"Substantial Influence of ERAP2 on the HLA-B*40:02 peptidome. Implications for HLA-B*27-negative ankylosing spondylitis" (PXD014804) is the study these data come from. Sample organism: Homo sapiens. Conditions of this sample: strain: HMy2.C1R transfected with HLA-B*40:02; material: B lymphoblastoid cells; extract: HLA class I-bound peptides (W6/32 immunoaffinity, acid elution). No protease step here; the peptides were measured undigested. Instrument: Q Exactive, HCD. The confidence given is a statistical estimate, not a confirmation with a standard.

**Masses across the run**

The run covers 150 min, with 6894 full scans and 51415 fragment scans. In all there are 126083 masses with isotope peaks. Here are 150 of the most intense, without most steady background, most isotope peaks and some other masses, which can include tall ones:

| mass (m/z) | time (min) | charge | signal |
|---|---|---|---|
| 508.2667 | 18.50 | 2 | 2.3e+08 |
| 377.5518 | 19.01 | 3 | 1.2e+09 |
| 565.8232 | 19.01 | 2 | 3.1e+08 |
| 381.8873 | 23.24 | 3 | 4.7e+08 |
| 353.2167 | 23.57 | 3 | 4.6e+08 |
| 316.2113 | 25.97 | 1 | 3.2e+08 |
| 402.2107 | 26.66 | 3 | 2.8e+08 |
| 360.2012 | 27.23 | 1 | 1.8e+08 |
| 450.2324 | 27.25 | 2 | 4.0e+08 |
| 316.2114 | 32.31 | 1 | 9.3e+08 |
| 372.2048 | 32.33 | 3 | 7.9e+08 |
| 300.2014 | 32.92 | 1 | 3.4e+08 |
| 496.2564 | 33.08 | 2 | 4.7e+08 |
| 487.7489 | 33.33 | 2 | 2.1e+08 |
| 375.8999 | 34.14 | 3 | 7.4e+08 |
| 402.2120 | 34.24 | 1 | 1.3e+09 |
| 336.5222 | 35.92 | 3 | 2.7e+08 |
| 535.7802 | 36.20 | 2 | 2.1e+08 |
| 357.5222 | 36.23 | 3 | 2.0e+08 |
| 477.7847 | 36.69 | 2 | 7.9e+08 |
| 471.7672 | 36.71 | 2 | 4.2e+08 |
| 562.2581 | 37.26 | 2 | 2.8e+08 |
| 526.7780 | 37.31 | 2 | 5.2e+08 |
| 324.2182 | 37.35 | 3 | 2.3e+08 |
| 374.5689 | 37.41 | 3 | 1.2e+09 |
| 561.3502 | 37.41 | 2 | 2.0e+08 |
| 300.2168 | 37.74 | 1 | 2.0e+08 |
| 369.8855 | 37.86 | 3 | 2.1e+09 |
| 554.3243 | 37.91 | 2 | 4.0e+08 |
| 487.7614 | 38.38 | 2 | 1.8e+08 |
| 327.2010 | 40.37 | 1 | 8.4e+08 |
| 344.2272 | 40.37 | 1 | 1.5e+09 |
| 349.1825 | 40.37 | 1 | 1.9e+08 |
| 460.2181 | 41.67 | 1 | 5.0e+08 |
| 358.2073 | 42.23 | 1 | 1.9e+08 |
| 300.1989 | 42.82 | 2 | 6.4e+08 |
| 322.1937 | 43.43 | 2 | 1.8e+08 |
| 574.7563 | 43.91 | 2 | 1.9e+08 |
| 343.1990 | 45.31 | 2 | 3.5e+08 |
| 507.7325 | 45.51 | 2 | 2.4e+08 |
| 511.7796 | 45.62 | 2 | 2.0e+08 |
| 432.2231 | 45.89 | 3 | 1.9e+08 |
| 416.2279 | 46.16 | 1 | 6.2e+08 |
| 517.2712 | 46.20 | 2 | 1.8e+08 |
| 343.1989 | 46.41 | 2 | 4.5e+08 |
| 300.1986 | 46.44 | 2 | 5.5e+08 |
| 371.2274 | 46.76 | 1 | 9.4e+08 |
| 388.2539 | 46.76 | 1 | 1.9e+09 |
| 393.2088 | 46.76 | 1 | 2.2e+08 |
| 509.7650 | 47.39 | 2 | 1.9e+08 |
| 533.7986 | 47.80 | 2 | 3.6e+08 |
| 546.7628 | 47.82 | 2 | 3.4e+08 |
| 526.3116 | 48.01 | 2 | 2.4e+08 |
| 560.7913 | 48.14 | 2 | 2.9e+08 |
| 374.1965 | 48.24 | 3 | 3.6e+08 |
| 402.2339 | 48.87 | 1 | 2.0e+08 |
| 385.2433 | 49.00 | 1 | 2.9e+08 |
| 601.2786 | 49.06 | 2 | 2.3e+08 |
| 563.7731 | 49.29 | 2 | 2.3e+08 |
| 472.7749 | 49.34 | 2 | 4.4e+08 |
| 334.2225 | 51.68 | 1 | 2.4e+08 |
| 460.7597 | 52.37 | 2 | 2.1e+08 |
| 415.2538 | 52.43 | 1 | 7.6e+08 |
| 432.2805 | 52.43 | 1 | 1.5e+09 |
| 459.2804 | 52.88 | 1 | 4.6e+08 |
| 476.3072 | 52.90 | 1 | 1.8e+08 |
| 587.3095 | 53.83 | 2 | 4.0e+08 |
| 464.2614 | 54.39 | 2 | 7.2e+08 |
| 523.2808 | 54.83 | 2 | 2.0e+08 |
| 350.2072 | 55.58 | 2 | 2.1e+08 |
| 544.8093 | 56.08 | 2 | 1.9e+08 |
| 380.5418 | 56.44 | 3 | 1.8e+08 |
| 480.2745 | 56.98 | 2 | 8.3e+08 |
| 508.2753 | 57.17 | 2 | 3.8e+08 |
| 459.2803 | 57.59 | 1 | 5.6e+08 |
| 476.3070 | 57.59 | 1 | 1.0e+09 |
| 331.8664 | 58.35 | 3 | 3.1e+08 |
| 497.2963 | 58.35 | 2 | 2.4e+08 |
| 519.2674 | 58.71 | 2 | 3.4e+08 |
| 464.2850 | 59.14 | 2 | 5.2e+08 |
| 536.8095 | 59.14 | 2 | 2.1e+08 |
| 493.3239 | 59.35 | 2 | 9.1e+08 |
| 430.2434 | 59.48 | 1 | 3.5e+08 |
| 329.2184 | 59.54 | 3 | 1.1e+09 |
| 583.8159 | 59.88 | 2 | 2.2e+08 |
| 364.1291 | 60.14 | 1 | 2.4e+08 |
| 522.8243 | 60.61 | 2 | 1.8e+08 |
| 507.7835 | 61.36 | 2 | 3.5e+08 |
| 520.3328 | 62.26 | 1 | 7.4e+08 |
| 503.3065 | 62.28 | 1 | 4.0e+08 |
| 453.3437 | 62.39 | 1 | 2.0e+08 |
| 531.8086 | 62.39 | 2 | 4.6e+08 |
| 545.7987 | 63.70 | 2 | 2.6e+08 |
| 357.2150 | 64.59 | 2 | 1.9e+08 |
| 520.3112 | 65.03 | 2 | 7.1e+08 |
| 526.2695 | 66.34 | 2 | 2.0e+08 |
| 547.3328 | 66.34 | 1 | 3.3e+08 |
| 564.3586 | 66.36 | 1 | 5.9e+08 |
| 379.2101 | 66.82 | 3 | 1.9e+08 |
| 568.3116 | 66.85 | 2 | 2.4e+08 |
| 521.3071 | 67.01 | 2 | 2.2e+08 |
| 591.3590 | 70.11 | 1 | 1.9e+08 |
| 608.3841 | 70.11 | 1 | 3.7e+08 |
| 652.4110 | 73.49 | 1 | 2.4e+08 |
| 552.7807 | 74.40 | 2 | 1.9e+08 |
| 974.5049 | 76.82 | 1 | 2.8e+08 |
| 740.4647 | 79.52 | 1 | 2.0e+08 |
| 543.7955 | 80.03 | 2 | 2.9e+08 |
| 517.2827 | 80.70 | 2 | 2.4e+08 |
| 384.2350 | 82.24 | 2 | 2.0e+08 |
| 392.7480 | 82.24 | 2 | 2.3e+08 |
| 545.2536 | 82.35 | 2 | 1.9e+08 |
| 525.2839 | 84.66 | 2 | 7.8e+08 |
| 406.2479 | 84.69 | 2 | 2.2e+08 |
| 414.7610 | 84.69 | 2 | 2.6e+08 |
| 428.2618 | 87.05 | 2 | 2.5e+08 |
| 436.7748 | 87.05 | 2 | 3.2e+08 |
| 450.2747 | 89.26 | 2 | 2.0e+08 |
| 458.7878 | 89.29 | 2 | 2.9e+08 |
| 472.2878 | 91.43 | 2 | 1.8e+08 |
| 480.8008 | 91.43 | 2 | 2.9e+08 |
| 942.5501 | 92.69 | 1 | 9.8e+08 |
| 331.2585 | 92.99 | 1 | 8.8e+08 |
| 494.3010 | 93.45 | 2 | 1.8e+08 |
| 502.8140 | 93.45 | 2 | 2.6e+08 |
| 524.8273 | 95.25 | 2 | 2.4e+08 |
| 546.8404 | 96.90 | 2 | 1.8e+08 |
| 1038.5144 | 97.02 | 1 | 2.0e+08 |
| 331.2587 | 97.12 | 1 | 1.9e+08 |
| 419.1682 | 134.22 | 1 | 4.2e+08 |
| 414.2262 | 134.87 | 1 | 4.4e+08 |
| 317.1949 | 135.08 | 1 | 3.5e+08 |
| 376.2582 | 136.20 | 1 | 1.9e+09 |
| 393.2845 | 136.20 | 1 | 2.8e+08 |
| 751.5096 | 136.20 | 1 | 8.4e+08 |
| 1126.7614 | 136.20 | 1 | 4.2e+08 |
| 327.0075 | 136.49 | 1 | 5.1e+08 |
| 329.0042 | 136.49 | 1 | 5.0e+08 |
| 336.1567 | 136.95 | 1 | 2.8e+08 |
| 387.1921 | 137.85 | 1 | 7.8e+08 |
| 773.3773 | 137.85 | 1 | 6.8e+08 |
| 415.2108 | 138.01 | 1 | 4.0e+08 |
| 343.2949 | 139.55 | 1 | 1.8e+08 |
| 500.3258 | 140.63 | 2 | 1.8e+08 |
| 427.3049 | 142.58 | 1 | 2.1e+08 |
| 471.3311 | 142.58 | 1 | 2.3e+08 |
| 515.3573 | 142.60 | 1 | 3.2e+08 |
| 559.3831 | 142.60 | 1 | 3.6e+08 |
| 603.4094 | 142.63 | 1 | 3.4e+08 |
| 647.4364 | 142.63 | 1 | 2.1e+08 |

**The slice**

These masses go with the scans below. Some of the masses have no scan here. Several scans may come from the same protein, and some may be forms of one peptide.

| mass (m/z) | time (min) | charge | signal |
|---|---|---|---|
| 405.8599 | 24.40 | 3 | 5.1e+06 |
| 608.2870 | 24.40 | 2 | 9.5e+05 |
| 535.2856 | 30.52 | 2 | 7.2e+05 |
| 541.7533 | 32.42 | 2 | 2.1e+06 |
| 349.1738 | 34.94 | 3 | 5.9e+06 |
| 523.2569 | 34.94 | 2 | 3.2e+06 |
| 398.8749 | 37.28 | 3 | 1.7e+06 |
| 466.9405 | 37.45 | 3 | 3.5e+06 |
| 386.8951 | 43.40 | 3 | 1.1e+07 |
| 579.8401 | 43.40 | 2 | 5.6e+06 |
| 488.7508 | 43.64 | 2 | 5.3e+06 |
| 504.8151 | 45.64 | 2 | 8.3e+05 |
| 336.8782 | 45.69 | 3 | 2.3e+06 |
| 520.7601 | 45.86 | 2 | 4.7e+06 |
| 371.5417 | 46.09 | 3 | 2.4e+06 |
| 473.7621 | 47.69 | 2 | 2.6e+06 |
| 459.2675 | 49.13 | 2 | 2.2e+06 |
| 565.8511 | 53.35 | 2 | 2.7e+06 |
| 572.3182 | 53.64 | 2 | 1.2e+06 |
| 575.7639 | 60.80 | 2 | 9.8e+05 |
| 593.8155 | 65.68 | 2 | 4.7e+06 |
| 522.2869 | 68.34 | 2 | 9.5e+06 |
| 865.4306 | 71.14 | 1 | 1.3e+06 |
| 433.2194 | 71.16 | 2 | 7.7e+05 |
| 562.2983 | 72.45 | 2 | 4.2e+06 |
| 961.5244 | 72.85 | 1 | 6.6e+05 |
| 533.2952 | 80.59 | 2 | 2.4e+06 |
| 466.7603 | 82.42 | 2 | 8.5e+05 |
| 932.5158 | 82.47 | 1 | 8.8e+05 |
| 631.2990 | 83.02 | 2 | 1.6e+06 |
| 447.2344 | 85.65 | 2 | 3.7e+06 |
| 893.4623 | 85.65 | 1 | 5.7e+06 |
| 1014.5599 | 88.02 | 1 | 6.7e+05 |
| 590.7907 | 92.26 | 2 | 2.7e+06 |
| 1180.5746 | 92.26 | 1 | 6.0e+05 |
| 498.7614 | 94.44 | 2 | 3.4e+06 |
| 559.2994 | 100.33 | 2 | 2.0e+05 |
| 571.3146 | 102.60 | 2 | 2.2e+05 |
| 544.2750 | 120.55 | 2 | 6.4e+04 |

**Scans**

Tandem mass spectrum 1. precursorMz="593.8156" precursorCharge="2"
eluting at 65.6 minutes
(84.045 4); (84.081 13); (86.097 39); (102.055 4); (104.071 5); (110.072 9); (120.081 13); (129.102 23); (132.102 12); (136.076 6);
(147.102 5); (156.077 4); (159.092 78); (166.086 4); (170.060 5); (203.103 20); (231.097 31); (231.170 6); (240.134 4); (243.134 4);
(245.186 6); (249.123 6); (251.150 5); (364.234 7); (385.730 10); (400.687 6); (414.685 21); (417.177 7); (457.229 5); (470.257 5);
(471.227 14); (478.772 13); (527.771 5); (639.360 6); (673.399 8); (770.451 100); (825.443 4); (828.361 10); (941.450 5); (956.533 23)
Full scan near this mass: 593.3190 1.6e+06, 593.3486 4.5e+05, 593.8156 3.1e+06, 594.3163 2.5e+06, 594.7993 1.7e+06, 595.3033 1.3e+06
Proposed peptide: TEWPGRTQVL
Confidence: 0.99
Protein: Folylpolyglutamate synthase, mitochondrial (FPGS, Q05932)
Interpreted peaks: immonium E-H2O at 84.045, immonium L/I at 86.097, immonium E at 102.055, y1 at 132.102, immonium W at 159.092, a2 at 203.103, b2 at 231.097, y2 at 231.170, y7^2 at 385.730, b3 at 417.177, y8-NH3^2 at 470.257, y8^2 at 478.772, int PGRTQV at 639.360, y6 at 673.399, y7 at 770.451, y8 at 956.533

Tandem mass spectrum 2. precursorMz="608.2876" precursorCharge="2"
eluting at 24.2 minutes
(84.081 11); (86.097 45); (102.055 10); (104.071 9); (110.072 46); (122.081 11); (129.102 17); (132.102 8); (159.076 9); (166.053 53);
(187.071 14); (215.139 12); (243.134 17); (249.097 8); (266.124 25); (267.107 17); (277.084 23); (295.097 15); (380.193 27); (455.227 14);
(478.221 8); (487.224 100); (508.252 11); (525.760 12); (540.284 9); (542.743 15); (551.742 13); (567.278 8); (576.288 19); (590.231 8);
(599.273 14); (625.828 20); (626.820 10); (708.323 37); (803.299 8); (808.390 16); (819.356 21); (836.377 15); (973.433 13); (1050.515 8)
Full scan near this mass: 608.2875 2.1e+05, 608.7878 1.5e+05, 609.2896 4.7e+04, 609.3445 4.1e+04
Proposed peptide: IEHQGDKLEM(+15.99)
Confidence: 0.99
Protein: Outer dense fiber protein 2 (ODF2, Q5BJF6)
Interpreted peaks: immonium K-NH3 at 84.081, immonium L/I at 86.097, immonium E at 102.055, immonium H at 110.072, y1 at 166.053, a2 at 215.139, b2 at 243.134, int EH-H2O at 249.097, int HQ at 266.124, int EH at 267.107, y2-H2O at 277.084, y2 at 295.097, b3 at 380.193, y8-CH4SO^2 at 455.227, y8-H2O^2 at 478.221, y8^2 at 487.224, b4 at 508.252, b9^2 at 525.760, y9-H2O^2 at 542.743, y9^2 at 551.742, p-CH4SO^2 at 576.288, p-H2O^2 at 599.273, y6 at 708.323, b7 at 808.390, y7-NH3 at 819.356, y7 at 836.377, y8 at 973.433, b9 at 1050.515

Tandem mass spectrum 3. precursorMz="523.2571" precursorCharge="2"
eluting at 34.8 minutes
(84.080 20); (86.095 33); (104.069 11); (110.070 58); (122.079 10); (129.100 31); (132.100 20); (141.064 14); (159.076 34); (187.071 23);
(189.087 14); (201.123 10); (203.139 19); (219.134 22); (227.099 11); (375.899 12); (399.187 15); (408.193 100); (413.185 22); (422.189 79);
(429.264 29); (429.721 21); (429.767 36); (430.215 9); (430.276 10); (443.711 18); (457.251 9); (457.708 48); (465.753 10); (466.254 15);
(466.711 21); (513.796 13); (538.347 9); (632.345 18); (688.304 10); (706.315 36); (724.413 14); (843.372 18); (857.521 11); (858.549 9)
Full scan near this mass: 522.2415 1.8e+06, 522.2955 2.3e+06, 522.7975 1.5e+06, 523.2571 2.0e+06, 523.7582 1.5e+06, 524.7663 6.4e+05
Proposed peptide: SDRPYSHAL
Confidence: 0.90
Protein: Large ribosomal subunit protein eL27 (RPL27, P61353)
Interpreted peaks: immonium L/I at 86.095, immonium H at 110.070, y1 at 132.100, y2 at 203.139, b7-H2O^2 at 413.185, b7^2 at 422.189, b8^2 at 457.708, b6-H2O at 688.304, b6 at 706.315, b7 at 843.372

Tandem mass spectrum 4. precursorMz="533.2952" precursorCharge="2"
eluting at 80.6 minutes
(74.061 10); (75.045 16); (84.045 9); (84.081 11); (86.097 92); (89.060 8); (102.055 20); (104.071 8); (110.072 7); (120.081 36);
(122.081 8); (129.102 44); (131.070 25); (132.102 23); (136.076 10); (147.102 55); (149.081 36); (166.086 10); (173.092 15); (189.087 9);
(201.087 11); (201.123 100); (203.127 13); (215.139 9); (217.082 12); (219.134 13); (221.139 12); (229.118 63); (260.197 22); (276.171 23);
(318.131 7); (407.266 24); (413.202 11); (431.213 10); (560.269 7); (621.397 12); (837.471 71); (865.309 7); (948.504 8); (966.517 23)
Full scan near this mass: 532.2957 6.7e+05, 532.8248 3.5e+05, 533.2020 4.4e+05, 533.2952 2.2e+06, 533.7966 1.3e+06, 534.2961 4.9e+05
Proposed peptide: VESETIFKL
Confidence: 0.99
Protein: FERM domain-containing protein 4B (FRMD4B, Q9Y2L6)
Interpreted peaks: immonium T at 74.061, immonium E-H2O at 84.045, immonium K-NH3 at 84.081, immonium L/I at 86.097, immonium E at 102.055, immonium F at 120.081, y1 at 132.102, int ES-CO at 189.087, a2 at 201.123, int TI at 215.139, int ES at 217.082, b2 at 229.118, y2 at 260.197, int FK at 276.171, int SET at 318.131, y3 at 407.266, int SETI at 431.213, y5 at 621.397, y7 at 837.471, y8-H2O at 948.504, y8 at 966.517

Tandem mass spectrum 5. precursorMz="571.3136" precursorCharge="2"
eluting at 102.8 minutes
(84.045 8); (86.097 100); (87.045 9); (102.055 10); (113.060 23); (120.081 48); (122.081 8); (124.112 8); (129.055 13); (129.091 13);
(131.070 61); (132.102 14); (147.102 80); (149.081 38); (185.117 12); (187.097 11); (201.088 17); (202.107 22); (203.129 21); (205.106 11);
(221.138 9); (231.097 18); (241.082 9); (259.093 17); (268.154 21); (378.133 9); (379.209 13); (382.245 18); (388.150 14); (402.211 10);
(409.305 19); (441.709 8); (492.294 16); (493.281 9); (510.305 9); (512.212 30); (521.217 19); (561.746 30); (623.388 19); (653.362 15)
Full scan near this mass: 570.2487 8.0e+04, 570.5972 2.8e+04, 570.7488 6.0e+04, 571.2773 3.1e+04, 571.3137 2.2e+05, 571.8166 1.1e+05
Proposed peptide: EEFLIQHLL
Confidence: 0.90
Protein: Proline-rich protein 12 (PRR12, Q9ULL5)
Interpreted peaks: immonium E-H2O at 84.045, immonium L/I at 86.097, a1 at 102.055, immonium F at 120.081, y1 at 132.102, a2 at 231.097, b2-H2O at 241.082, b2 at 259.093, int IQH at 379.209, y3 at 382.245, b3-H2O at 388.150, y4-H2O at 492.294, y4-NH3 at 493.281, y4 at 510.305, y5 at 623.388

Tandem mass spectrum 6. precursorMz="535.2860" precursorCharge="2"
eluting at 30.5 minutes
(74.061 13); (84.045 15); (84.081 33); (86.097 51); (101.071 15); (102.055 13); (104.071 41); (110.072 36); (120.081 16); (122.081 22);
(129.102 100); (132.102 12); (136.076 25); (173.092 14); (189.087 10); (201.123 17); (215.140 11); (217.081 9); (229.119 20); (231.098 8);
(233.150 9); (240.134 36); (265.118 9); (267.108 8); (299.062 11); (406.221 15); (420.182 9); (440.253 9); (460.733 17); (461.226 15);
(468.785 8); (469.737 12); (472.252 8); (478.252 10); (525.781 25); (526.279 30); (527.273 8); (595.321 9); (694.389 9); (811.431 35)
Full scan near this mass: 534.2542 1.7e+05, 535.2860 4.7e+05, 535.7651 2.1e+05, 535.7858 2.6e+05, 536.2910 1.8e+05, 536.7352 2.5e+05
Proposed peptide: HEKLSQNTL
Confidence: 0.98
Protein: Ciliogenesis and planar polarity effector 1 (CPLANE1, Q9H799)
Interpreted peaks: immonium T at 74.061, immonium E-H2O at 84.045, immonium K-NH3 at 84.081, immonium L/I at 86.097, immonium Q at 101.071, immonium E at 102.055, immonium H at 110.072, y1 at 132.102, y2-H2O at 215.140, y2 at 233.150, b2 at 267.108, b8-H2O^2 at 460.733, b8-NH3^2 at 461.226, b8^2 at 469.737, p-H2O^2 at 526.279, b5 at 595.321

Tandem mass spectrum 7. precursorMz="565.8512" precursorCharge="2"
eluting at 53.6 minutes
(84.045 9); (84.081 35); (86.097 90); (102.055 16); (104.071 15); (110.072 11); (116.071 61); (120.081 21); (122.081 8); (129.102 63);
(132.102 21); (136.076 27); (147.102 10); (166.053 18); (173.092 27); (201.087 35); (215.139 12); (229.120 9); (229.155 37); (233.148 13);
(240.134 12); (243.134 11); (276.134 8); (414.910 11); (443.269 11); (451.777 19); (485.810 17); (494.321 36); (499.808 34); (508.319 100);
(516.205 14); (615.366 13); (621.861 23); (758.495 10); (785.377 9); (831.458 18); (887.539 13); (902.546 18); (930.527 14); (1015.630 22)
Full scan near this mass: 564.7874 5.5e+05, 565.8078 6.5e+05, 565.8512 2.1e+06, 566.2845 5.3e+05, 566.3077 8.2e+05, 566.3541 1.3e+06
Proposed peptide: KGKSLLGAFIP
Confidence: 0.35
Other contenders: KEKKIFQIP [0.25]
Interpreted peaks for the first candidate: immonium K-NH3 at 84.081, immonium L/I at 86.097, y1 at 116.071, immonium F at 120.081, y2 at 229.155, int GAF at 276.134, b9^2 at 451.777, b10-NH3^2 at 499.808, b10^2 at 508.319, b9 at 902.546, b10 at 1015.630

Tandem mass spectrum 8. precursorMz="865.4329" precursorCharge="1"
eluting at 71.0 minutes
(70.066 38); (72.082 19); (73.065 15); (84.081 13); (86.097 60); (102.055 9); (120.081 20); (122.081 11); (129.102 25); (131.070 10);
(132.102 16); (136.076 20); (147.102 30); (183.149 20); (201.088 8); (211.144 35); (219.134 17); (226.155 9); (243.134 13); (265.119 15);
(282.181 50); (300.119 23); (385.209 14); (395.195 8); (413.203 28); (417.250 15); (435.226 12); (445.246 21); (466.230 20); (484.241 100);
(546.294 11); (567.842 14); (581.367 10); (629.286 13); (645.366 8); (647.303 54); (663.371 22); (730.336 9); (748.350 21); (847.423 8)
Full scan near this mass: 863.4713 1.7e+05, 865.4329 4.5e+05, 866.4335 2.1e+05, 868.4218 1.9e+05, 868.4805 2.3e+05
Proposed peptide: SDPLAYTV
Confidence: 0.99
Protein: Histone-lysine N-methyltransferase SMYD3 (SMYD3, Q9H7B4)
Interpreted peaks: immonium P at 70.066, immonium V at 72.082, immonium L/I at 86.097, immonium Y at 136.076, int PL-CO at 183.149, int PL at 211.144, y2 at 219.134, int YT at 265.119, int PLA at 282.181, b3 at 300.119, a4 at 385.209, b4-H2O at 395.195, b4 at 413.203, y4-H2O at 435.226, int PLAY at 445.246, b5-H2O at 466.230, b5 at 484.241, int PLAYT at 546.294, b6-H2O at 629.286, y6-H2O at 645.366, b6 at 647.303, y6 at 663.371, b7-H2O at 730.336, b7 at 748.350, p-H2O at 847.423

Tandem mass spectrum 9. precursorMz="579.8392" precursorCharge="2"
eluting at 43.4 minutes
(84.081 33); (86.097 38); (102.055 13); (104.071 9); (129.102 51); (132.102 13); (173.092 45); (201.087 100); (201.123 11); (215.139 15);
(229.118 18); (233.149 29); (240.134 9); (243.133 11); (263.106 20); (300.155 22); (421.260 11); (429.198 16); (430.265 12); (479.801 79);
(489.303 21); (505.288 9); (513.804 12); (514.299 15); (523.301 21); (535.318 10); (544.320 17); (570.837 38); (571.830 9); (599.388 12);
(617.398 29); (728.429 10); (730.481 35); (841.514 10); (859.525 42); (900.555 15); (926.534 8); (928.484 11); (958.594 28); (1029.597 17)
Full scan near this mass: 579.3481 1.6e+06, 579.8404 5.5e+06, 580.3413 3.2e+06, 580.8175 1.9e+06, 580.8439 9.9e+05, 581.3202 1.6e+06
Proposed peptide: AEVELKKGATL
Confidence: 0.99
Protein: Pyruvate kinase PKM (PKM, P14618)
Interpreted peaks: immonium K-NH3 at 84.081, immonium L/I at 86.097, immonium E at 102.055, y1 at 132.102, a2 at 173.092, b2 at 201.087, int EV-CO at 201.123, y2-H2O at 215.139, int EV at 229.118, y2 at 233.149, int EL at 243.133, b3 at 300.155, y8-H2O^2 at 421.260, b4 at 429.198, y8^2 at 430.265, y9^2 at 479.801, y5 at 489.303, b10-H2O^2 at 505.288, y10-H2O^2 at 535.318, y10^2 at 544.320, p-H2O^2 at 570.837, y6-H2O at 599.388, y6 at 617.398, y7 at 730.481, y8-H2O at 841.514, y8 at 859.525, b9 at 926.534, y9 at 958.594

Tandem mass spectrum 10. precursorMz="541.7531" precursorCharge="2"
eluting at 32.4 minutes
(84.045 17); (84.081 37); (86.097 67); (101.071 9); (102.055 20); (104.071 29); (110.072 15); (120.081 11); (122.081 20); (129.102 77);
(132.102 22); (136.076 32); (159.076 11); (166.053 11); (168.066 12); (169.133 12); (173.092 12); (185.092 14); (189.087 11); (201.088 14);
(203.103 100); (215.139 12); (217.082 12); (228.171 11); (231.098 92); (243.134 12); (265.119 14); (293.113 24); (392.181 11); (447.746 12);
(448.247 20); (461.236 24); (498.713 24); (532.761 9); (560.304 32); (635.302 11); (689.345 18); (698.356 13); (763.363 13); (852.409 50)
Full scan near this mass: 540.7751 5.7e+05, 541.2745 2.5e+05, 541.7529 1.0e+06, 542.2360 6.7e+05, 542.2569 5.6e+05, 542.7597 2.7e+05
Proposed peptide: TEYEVKDQA
Confidence: 0.99
Protein: Polyadenylate-binding protein-interacting protein 1 (PAIP1, Q9H074)
Interpreted peaks: immonium E-H2O at 84.045, immonium K-NH3 at 84.081, immonium Q at 101.071, immonium E at 102.055, immonium Y at 136.076, y2-NH3 at 201.088, a2 at 203.103, b2 at 231.098, int YEV at 392.181, y4 at 461.236, y5 at 560.304, y6 at 689.345, y7 at 852.409

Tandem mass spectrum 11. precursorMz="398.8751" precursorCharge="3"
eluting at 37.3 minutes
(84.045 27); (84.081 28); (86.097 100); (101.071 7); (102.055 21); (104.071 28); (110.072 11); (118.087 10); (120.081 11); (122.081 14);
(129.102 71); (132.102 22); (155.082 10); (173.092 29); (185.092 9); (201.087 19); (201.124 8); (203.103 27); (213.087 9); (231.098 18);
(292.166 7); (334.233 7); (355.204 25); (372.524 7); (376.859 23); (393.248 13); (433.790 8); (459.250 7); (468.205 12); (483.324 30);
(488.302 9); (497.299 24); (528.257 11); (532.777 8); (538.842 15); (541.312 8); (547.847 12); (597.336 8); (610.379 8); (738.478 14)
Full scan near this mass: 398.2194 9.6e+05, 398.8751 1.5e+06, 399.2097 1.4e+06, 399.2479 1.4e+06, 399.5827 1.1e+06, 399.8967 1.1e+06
Proposed peptide: QELDPAGHKSL
Confidence: 0.90
Protein: Ankyrin repeat domain-containing protein 11 (ANKRD11, Q6UB99)
Interpreted peaks: immonium E-H2O at 84.045, immonium K-NH3 at 84.081, immonium L/I at 86.097, a1 at 101.071, immonium E at 102.055, immonium H at 110.072, y1 at 132.102, y2-H2O at 201.124, y7^2 at 355.204, b4-H2O at 468.205, y5 at 541.312

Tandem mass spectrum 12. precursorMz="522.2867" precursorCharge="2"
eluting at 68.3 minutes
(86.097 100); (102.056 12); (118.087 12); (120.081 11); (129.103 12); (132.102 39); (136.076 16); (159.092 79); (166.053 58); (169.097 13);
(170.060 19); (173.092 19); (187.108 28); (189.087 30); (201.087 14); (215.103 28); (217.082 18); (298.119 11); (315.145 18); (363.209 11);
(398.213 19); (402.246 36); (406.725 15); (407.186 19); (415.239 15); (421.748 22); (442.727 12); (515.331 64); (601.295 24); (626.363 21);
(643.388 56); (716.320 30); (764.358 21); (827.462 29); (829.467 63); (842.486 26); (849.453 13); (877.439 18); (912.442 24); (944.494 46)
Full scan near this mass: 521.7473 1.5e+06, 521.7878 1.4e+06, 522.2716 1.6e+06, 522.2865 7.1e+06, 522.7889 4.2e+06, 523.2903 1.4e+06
Proposed peptide: VDWQIRQV
Confidence: 0.99
Protein: Argininosuccinate lyase (ASL, P04424)
Interpreted peaks: immonium L/I at 86.097, y1 at 118.087, immonium W at 159.092, a2 at 187.108, b2 at 215.103, int WQ at 315.145, y3 at 402.246, y6-NH3^2 at 406.725, y6^2 at 415.239, y4 at 515.331, y5-NH3 at 626.363, y5 at 643.388, y6 at 829.467, y7 at 944.494

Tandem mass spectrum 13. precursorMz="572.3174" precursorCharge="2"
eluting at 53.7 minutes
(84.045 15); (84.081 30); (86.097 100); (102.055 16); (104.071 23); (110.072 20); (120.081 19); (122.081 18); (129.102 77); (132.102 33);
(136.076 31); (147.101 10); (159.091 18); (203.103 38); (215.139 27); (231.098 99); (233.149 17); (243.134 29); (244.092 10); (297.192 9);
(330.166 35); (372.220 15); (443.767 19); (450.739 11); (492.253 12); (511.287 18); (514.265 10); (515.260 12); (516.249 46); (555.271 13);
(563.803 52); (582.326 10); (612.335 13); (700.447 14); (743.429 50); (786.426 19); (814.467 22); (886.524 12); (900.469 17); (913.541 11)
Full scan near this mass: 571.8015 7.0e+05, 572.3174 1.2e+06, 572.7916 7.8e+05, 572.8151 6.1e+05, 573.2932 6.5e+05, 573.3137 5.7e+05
Proposed peptide: TEVAPAKDVTL
Confidence: 0.99
Protein: Microtubule-associated protein 4 (MAP4, P27816)
Interpreted peaks: immonium E-H2O at 84.045, immonium K-NH3 at 84.081, immonium L/I at 86.097, immonium E at 102.055, y1 at 132.102, a2 at 203.103, y2-H2O at 215.139, b2 at 231.098, y2 at 233.149, int PAK at 297.192, b3 at 330.166, y7^2 at 372.220, int PAKDV at 511.287, p-NH3^2 at 563.803, int PAKDVT at 612.335, y7 at 743.429, y8 at 814.467, y9 at 913.541

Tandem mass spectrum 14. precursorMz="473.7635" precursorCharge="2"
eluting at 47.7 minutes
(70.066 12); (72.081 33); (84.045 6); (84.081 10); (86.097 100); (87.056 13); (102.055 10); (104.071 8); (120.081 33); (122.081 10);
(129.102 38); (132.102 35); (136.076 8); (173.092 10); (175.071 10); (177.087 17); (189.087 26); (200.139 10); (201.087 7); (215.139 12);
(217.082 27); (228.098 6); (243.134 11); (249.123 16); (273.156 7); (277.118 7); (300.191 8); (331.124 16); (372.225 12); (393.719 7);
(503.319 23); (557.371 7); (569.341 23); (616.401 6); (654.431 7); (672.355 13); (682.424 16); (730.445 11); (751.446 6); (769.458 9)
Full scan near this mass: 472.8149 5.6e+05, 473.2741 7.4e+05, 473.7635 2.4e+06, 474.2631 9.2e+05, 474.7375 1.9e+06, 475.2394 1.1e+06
Proposed peptide: SENIGSKVL
Confidence: 0.70
Other contenders: SENIKDKL [0.30]
Protein: SMC5-SMC6 complex localization factor protein 1 (SLF1, Q9BQI6), if the peptide is right
Interpreted peaks for the first candidate: immonium V at 72.081, immonium E-H2O at 84.045, immonium K-NH3 at 84.081, immonium L/I at 86.097, immonium N at 87.056, immonium E at 102.055, y1 at 132.102, a2 at 189.087, y4-NH3^2 at 215.139, b2 at 217.082, int GSK at 273.156, y6-NH3^2 at 300.191, b3 at 331.124, int GSKV at 372.225, y5 at 503.319, y6 at 616.401, y7 at 730.445

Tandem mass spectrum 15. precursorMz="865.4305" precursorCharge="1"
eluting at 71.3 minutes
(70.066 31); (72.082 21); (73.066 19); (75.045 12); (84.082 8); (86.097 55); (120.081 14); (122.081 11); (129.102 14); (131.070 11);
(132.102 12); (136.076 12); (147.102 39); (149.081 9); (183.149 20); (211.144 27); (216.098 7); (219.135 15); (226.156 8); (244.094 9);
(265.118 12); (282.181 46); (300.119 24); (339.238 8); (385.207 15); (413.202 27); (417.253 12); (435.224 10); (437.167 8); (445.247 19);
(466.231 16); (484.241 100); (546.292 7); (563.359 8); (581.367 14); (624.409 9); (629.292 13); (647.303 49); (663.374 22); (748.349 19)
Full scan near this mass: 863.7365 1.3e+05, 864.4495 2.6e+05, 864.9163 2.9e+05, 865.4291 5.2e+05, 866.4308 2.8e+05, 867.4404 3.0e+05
Same precursor as scan 8 and at about the same time. Recurring here: that scan's b3, b4, b5, b6, b7, y2 and y6.
Proposed peptide: SDPLAYTV
Confidence: 0.99
Protein: Histone-lysine N-methyltransferase SMYD3 (SMYD3, Q9H7B4)
Interpreted peaks: immonium P at 70.066, immonium V at 72.082, immonium L/I at 86.097, immonium Y at 136.076, int PL-CO at 183.149, int PL at 211.144, y2 at 219.135, int YT at 265.118, int PLA at 282.181, b3 at 300.119, a4 at 385.207, b4 at 413.202, y4-H2O at 435.224, int PLAY at 445.247, b5-H2O at 466.231, b5 at 484.241, int PLAYT at 546.292, b6-H2O at 629.292, b6 at 647.303, y6 at 663.374, b7 at 748.349

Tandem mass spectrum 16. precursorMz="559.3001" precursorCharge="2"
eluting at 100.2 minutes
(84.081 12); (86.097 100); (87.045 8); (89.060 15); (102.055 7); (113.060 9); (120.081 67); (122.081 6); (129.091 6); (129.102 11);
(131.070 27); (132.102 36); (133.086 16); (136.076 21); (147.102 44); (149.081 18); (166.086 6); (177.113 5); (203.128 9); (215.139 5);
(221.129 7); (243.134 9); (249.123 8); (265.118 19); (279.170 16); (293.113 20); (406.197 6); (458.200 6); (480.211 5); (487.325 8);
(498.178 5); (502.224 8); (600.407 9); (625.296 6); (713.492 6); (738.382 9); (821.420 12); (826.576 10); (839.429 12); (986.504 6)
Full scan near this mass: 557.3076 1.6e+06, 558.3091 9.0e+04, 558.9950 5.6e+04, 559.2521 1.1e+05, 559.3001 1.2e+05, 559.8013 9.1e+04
Proposed peptide: KEYFGITFI
Confidence: 0.99
Protein: FERM domain-containing protein 4B (FRMD4B, Q9Y2L6)
Interpreted peaks: immonium K-NH3 at 84.081, immonium L/I at 86.097, immonium E at 102.055, immonium F at 120.081, y1 at 132.102, immonium Y at 136.076, int IT at 215.139, int TF-CO at 221.129, int TF at 249.123, y2 at 279.170, b5 at 625.296, b6 at 738.382, b7-H2O at 821.420, b7 at 839.429, b8 at 986.504
Probably co-isolated: YELLIKGLGL [z=2] - b2 at 293.113, b3 at 406.197, y5 at 487.325, y6 at 600.407, y7 at 713.492, y8 at 826.576

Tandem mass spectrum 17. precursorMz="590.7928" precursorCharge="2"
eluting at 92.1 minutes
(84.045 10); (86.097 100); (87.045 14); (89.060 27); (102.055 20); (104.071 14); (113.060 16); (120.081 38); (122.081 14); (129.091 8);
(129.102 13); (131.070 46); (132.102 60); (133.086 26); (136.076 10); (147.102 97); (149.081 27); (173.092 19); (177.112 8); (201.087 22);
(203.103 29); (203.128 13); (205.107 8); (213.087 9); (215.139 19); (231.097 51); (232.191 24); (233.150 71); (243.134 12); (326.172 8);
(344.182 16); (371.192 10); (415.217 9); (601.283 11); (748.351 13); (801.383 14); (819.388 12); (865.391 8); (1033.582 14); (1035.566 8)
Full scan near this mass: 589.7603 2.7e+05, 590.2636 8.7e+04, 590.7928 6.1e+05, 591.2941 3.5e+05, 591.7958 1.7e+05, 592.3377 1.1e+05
Proposed peptide: TEIEQFAETL
Confidence: 0.99
Protein: Polyadenylate-binding protein-interacting protein 1 (PAIP1, Q9H074)
Interpreted peaks: immonium E-H2O at 84.045, immonium L/I at 86.097, immonium E at 102.055, immonium F at 120.081, y1 at 132.102, int AE-CO at 173.092, int AE at 201.087, a2 at 203.103, b2-H2O at 213.087, y2-H2O at 215.139, b2 at 231.097, y2 at 233.150, int EI at 243.134, b3-H2O at 326.172, b3 at 344.182, int IEQ at 371.192, y4-H2O at 415.217, b5 at 601.283, b6 at 748.351, b7-H2O at 801.383, b7 at 819.388

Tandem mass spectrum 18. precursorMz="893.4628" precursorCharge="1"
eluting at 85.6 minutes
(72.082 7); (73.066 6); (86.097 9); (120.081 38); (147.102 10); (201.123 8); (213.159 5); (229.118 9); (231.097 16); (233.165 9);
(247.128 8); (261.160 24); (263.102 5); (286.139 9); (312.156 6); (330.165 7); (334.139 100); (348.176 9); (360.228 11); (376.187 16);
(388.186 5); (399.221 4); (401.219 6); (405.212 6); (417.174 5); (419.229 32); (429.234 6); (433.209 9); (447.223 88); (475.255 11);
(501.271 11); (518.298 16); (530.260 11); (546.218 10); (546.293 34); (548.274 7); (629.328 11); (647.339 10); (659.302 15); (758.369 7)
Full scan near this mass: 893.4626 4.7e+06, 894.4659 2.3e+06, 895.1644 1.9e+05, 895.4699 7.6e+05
Proposed peptide: ADFLVTEV
Confidence: 0.90
Protein: Pyruvate kinase PKM (PKM, P14618)
Interpreted peaks: immonium V at 72.082, immonium L/I at 86.097, immonium F at 120.081, int VT at 201.123, int LV at 213.159, y2-H2O at 229.118, int TE at 231.097, int FL-CO at 233.165, y2 at 247.128, int FL at 261.160, int DF at 263.102, y3-H2O at 330.165, b3 at 334.139, y3 at 348.176, int FLV at 360.228, int DFL at 376.187, a4 at 419.229, y4-H2O at 429.234, b4 at 447.223, int DFLV at 475.255, a5 at 518.298, b5 at 546.293, b6-H2O at 629.328, b6 at 647.339, b7-H2O at 758.369

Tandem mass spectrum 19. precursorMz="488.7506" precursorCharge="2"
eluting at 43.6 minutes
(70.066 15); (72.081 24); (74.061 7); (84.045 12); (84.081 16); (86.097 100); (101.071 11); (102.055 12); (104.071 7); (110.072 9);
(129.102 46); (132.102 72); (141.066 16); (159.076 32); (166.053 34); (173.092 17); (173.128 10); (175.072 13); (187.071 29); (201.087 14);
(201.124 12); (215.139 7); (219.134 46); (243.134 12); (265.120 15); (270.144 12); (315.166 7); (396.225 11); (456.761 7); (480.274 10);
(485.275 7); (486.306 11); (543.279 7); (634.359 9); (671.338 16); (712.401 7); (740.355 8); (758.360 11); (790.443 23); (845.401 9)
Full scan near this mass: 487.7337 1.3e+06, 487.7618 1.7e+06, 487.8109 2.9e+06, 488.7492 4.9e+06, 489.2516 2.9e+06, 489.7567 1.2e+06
Proposed peptide: GEKDLGASSL
Confidence: 0.65
Other contenders: KEVDAQSSL [0.25]; GEKQDLSSI [0.05]
Protein: Histone-lysine N-methyltransferase EHMT1 (EHMT1, Q9H9B1), if the peptide is right
Interpreted peaks for the first candidate: immonium E-H2O at 84.045, immonium K-NH3 at 84.081, immonium L/I at 86.097, immonium E at 102.055, y1 at 132.102, a2 at 159.076, int SS at 175.072, b2 at 187.071, y2-H2O at 201.124, y2 at 219.134, b3 at 315.166, b5 at 543.279, b7 at 671.338, b8-H2O at 740.355, b8 at 758.360, b9 at 845.401

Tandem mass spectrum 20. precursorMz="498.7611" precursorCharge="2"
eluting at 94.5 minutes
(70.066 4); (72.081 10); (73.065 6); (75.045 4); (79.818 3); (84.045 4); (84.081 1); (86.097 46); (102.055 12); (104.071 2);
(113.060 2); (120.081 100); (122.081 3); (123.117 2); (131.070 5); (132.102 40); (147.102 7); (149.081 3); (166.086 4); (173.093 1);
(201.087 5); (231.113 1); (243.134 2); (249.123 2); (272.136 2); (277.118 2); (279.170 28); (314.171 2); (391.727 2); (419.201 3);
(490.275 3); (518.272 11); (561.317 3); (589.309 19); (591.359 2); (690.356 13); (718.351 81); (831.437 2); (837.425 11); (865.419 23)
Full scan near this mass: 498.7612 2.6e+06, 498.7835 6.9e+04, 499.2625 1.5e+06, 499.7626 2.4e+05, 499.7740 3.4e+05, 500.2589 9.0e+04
Proposed peptide: RDFVAEFL
Confidence: 0.99
Protein: Argininosuccinate lyase (ASL, P04424)
Interpreted peaks: immonium V at 72.081, immonium E-H2O at 84.045, immonium L/I at 86.097, immonium E at 102.055, immonium F at 120.081, y1 at 132.102, int AE-CO at 173.093, int AE at 201.087, int EF-CO at 249.123, b2 at 272.136, int EF at 277.118, y2 at 279.170, b3 at 419.201, a4 at 490.275, b4 at 518.272, a5 at 561.317, b5 at 589.309, a6 at 690.356, b6 at 718.351, a7 at 837.425, b7 at 865.419

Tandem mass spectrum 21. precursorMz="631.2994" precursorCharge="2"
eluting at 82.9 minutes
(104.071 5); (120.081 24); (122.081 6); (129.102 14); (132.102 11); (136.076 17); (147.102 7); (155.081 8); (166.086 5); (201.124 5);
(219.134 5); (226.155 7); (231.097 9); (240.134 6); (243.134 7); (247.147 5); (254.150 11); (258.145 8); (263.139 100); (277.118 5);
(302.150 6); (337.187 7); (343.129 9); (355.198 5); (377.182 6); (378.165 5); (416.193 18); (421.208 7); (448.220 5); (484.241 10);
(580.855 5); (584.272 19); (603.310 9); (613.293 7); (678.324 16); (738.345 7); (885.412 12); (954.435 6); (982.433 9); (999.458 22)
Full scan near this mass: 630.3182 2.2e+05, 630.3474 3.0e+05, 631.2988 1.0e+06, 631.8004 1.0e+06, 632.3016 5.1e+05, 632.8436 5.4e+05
Proposed peptide: KEYYPGFNPF
Confidence: 0.99
Protein: Transmembrane protein 131-like (TMEM131L, A2VDJ0)
Interpreted peaks: immonium F at 120.081, immonium Y at 136.076, int PG at 155.081, y1 at 166.086, b2-H2O at 240.134, b2 at 258.145, y2 at 263.139, int PGF at 302.150, y3 at 377.182, int PGFN at 416.193, b3 at 421.208, b4 at 584.272, y6 at 678.324, b6 at 738.345, b7 at 885.412, b8-NH3 at 982.433, b8 at 999.458

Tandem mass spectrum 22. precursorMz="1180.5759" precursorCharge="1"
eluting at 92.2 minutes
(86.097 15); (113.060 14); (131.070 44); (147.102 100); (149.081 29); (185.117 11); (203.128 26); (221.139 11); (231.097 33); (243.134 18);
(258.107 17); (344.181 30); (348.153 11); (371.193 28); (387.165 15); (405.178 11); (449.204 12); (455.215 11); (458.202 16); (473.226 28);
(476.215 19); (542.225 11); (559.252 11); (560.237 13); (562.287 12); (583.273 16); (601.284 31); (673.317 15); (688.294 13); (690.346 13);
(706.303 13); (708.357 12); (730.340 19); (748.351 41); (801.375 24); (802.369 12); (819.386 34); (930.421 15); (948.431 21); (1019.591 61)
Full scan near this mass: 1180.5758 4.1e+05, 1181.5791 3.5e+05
The same neutral mass as scan 17, in a different charge state and at about the same time. Shared peaks include scan 17's b2, b3, b5, b6 and b7.
Proposed peptide: TEIEQFAETL
Confidence: 0.99
Protein: Polyadenylate-binding protein-interacting protein 1 (PAIP1, Q9H074)
Interpreted peaks: immonium L/I at 86.097, b2 at 231.097, int EI at 243.134, int EQ at 258.107, b3 at 344.181, int FAE at 348.153, int IEQ at 371.193, int EQF-H2O at 387.165, int EQF at 405.178, int FAET at 449.204, b4 at 473.226, int EQFA at 476.215, y5-H2O at 562.287, b5-H2O at 583.273, b5 at 601.284, y6-H2O at 690.346, y6 at 708.357, b6-H2O at 730.340, b6 at 748.351, b7-H2O at 801.375, b7-NH3 at 802.369, b7 at 819.386, b8-H2O at 930.421, b8 at 948.431

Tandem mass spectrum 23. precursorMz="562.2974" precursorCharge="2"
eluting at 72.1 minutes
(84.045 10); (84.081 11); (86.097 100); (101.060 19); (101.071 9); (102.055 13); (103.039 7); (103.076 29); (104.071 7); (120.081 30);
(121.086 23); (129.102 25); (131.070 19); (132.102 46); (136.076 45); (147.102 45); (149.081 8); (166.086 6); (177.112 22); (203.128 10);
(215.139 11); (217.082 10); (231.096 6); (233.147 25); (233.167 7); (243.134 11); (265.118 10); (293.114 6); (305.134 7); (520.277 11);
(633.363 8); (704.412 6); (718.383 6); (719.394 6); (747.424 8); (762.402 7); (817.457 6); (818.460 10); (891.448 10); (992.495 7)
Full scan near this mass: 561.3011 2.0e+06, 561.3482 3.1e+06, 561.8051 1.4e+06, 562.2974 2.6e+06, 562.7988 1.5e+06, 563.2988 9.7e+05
Proposed peptide: YDKILEETL
Confidence: 0.99
Protein: Dihydroxyacetone phosphate acyltransferase (GNPAT, O15228)
Interpreted peaks: immonium E-H2O at 84.045, immonium K-NH3 at 84.081, immonium L/I at 86.097, immonium E at 102.055, y1 at 132.102, immonium Y at 136.076, y2-H2O at 215.139, int ET at 231.096, y2 at 233.147, int LE at 243.134, b4 at 520.277, b5 at 633.363, b6 at 762.402, b7 at 891.448, b8 at 992.495

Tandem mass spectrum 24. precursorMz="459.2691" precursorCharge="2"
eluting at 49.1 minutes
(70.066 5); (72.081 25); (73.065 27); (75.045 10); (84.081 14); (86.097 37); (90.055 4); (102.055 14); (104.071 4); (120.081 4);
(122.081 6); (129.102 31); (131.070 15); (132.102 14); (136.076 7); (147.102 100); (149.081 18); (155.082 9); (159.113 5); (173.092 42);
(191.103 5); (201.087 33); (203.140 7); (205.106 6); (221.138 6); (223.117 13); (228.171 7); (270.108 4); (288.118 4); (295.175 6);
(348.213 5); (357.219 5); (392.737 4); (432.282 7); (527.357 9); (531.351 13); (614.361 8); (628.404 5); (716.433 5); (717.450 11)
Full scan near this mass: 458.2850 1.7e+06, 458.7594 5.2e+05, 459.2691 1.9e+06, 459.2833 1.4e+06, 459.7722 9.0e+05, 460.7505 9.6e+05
Proposed peptide: AESVVKLTA
Confidence: 0.99
Protein: Thymidine kinase, cytosolic (TK1, P04183)
Interpreted peaks: immonium V at 72.081, immonium K-NH3 at 84.081, immonium L/I at 86.097, y1 at 90.055, immonium E at 102.055, a2 at 173.092, y2 at 191.103, b2 at 201.087, b3-H2O at 270.108, b3 at 288.118, y4 at 432.282, y5 at 531.351, y7 at 717.450

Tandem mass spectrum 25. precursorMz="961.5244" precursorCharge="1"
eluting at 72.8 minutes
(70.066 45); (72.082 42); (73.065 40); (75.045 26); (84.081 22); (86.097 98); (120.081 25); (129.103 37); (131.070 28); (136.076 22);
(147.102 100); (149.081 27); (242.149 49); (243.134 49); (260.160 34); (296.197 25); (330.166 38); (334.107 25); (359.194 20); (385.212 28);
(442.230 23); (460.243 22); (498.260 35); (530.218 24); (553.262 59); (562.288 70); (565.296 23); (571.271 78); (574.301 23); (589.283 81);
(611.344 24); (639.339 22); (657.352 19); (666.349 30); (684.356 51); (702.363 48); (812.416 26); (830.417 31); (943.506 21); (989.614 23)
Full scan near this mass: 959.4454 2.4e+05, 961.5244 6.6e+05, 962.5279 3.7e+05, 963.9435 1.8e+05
Proposed peptide: LETSSALQL
Confidence: 0.98
Protein: Peroxisome proliferator-activated receptor gamma coactivator-related protein 1 (PPRC1, Q5VV67)
Interpreted peaks: immonium L/I at 86.097, y2-H2O at 242.149, b2 at 243.134, y2 at 260.160, int SSAL at 359.194, b6-H2O at 571.271, b6 at 589.283, b7-H2O at 684.356, b7 at 702.363, b8-H2O at 812.416, b8 at 830.417, p-H2O at 943.506

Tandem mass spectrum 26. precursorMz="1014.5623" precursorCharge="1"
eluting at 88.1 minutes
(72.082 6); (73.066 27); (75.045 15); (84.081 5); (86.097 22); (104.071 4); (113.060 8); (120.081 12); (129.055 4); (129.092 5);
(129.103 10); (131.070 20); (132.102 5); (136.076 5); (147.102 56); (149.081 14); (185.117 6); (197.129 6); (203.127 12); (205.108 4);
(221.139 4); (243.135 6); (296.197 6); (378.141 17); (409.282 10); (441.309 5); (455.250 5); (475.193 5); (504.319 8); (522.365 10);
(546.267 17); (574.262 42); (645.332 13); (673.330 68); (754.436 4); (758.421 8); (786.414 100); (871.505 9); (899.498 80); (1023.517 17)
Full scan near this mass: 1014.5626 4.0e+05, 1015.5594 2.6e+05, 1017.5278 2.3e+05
Proposed peptide: (-17.03)-QEHPVVLLP
Confidence: 0.99
Protein: Dihydroxyacetone phosphate acyltransferase (GNPAT, O15228)
Interpreted peaks: immonium V at 72.082, immonium L/I at 86.097, int PV at 197.129, int PVV at 296.197, b3 at 378.141, int PVVL at 409.282, y4 at 441.309, b4 at 475.193, int PVVLL at 522.365, a5 at 546.267, b5 at 574.262, a6 at 645.332, b6 at 673.330, a7 at 758.421, b7 at 786.414, a8 at 871.505, b8 at 899.498

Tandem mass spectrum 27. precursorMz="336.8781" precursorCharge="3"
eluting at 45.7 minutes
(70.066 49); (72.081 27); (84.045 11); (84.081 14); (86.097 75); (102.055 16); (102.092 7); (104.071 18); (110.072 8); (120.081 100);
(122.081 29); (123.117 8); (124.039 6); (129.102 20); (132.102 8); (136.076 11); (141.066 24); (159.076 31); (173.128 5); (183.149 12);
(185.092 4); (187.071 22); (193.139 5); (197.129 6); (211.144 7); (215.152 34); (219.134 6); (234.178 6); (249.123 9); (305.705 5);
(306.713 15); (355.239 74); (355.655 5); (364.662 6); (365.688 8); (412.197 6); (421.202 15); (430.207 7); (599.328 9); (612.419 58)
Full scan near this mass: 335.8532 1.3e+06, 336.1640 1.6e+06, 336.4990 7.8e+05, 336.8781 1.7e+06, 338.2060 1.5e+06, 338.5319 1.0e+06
Proposed peptide: GELPPIRKV
Confidence: 0.90
Protein: Ciliogenesis and planar polarity effector 1 (CPLANE1, Q9H799)
Interpreted peaks: immonium P at 70.066, immonium V at 72.081, immonium E-H2O at 84.045, immonium K-NH3 at 84.081, immonium L/I at 86.097, immonium E at 102.055, a2 at 159.076, int LP-CO at 183.149, b2 at 187.071, int LP at 211.144, y5^2 at 306.713, y6^2 at 355.239, y5 at 612.419

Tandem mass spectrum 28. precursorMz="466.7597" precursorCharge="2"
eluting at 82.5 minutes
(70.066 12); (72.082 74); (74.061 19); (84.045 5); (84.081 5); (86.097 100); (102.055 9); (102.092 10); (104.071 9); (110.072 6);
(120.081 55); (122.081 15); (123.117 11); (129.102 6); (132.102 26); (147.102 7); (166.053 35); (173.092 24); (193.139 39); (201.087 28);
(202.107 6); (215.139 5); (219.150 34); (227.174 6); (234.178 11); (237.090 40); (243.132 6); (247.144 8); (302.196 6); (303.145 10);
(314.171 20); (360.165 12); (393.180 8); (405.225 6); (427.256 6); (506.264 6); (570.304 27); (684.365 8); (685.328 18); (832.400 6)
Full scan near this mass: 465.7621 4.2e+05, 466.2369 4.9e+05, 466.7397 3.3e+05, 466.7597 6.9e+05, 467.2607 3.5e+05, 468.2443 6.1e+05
Proposed peptide: AELLLGVAM(+15.99)
Confidence: 0.99
Protein: Small G protein signaling modulator 3 (SGSM3, Q96HU1)
Interpreted peaks: immonium V at 72.082, immonium E-H2O at 84.045, immonium L/I at 86.097, immonium E at 102.055, y1 at 166.053, a2 at 173.092, b2 at 201.087, int EL-CO at 215.139, int LL at 227.174, y2 at 237.090, int EL at 243.132, b3 at 314.171, y4 at 393.180, b4 at 427.256, y5 at 506.264

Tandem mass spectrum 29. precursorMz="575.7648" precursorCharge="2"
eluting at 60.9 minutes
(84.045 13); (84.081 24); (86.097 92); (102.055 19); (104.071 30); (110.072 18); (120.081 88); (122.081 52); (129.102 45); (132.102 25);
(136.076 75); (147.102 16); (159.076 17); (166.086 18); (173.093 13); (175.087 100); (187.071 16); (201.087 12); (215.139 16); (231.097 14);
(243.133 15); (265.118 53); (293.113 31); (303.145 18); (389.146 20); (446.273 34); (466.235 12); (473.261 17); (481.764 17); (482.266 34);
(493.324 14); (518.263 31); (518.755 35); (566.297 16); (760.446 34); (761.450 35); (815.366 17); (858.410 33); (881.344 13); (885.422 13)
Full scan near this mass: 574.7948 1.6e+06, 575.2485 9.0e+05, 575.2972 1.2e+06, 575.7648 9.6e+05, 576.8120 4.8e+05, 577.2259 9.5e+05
Proposed peptide: YEAQNLEHF
Confidence: 0.90
Protein: Uncharacterized aarF domain-containing protein kinase 2 (ADCK2, Q7Z695)
Interpreted peaks: immonium E-H2O at 84.045, immonium L/I at 86.097, immonium E at 102.055, immonium H at 110.072, immonium F at 120.081, immonium Y at 136.076, y1 at 166.086, a2 at 265.118, b2 at 293.113, y2 at 303.145, y7 at 858.410

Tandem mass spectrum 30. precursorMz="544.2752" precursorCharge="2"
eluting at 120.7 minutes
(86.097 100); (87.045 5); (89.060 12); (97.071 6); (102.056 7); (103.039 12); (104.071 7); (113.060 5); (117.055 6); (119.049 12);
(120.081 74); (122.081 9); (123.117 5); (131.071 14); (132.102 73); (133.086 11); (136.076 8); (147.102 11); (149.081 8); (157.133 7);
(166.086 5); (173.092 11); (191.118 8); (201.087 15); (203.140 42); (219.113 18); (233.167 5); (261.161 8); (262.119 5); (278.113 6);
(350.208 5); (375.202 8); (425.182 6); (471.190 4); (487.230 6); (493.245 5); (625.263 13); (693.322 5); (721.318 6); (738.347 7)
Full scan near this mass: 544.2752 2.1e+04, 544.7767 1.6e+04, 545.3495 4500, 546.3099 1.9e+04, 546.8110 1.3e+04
Proposed peptide: AEYNFLFAL
Confidence: 0.99
Protein: Nucleoporin NUP188 (NUP188, Q5SRE5)
Interpreted peaks: immonium L/I at 86.097, immonium E at 102.056, immonium F at 120.081, y1 at 132.102, immonium Y at 136.076, a2 at 173.092, int FA-CO at 191.118, b2 at 201.087, y2 at 203.140, int FA at 219.113, int FL-CO at 233.167, int FL at 261.161, int NF at 262.119, int YN at 278.113, y3 at 350.208, int NFL at 375.202, int YNF at 425.182, b5 at 625.263, b6-NH3 at 721.318, b6 at 738.347

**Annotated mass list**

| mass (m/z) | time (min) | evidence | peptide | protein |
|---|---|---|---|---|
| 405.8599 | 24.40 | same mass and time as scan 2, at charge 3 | IEHQGDKLEM(+15.99) | ODF2 |
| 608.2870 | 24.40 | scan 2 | IEHQGDKLEM(+15.99) | ODF2 |
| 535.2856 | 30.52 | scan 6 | HEKLSQNTL | CPLANE1 |
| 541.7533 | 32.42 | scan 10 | TEYEVKDQA | PAIP1 |
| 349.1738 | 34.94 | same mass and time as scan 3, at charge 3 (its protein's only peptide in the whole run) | SDRPYSHAL | RPL27 (rests on one peptide) |
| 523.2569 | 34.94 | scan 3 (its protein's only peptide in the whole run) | SDRPYSHAL | RPL27 (rests on one peptide) |
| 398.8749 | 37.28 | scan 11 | QELDPAGHKSL | ANKRD11 |
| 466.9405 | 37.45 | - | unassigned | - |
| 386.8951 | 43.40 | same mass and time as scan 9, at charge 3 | AEVELKKGATL | PKM |
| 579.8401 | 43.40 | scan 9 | AEVELKKGATL | PKM |
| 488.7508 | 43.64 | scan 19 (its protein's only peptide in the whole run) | GEKDLGASSL (uncertain) | EHMT1, if the peptide is right (rests on one peptide) |
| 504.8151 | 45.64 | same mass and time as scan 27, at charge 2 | GELPPIRKV | CPLANE1 |
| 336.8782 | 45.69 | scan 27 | GELPPIRKV | CPLANE1 |
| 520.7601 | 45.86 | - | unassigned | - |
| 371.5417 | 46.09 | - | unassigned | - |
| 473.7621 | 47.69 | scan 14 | SENIGSKVL (uncertain) | SLF1, if the peptide is right |
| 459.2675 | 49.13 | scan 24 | AESVVKLTA | TK1 |
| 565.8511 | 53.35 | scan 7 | KGKSLLGAFIP (only a guess) | - |
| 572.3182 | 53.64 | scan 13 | TEVAPAKDVTL | MAP4 |
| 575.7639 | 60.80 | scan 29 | YEAQNLEHF | ADCK2 |
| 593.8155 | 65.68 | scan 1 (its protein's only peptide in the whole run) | TEWPGRTQVL | FPGS (rests on one peptide) |
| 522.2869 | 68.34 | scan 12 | VDWQIRQV | ASL |
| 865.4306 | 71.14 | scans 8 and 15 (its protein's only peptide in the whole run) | SDPLAYTV | SMYD3 (rests on one peptide) |
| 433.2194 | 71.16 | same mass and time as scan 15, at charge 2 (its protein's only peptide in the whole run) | SDPLAYTV | SMYD3 (rests on one peptide) |
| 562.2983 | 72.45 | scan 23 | YDKILEETL | GNPAT |
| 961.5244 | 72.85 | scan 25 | LETSSALQL | PPRC1 |
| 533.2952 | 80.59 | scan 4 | VESETIFKL | FRMD4B |
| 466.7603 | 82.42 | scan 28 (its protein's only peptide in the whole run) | AELLLGVAM(+15.99) | SGSM3 (rests on one peptide) |
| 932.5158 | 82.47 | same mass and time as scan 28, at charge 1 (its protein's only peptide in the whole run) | AELLLGVAM(+15.99) | SGSM3 (rests on one peptide) |
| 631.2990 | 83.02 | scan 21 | KEYYPGFNPF | TMEM131L |
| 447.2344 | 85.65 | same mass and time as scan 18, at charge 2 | ADFLVTEV | PKM |
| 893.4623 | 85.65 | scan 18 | ADFLVTEV | PKM |
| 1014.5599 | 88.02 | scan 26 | (-17.03)-QEHPVVLLP | GNPAT |
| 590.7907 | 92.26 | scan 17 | TEIEQFAETL | PAIP1 |
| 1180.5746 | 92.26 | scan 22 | TEIEQFAETL | PAIP1 |
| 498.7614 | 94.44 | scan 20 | RDFVAEFL | ASL |
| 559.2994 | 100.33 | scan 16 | KEYFGITFI | FRMD4B |
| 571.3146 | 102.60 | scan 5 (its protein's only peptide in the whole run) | EEFLIQHLL | PRR12 (rests on one peptide) |
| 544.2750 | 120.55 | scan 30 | AEYNFLFAL | NUP188 |

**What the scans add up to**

- Scans 4 and 16: 2 peptides of FERM domain-containing protein 4B (FRMD4B, Q9Y2L6). These scans cover residues 97-105 and 172-180 of its 1034 residues.
- Scans 6 and 27: 2 peptides of Ciliogenesis and planar polarity effector 1 (CPLANE1, Q9H799). These scans cover residues 1353-1361 and 1527-1535 of its 3197 residues.
- Scans 9 and 18: 2 peptides of Pyruvate kinase PKM (PKM, P14618). These scans cover residues 130-140 and 190-197 of its 531 residues.
- Scans 10, 17 and 22: 2 peptides of Polyadenylate-binding protein-interacting protein 1 (PAIP1, Q9H074). These scans cover residues 178-187 and 248-256 of its 479 residues.
- Scans 12 and 20: 2 peptides of Argininosuccinate lyase (ASL, P04424). These scans cover residues 236-243 and 448-455 of its 464 residues.
- Scans 23 and 26: 2 peptides of Dihydroxyacetone phosphate acyltransferase (GNPAT, O15228). These scans cover residues 152-160 and 284-292 of its 680 residues.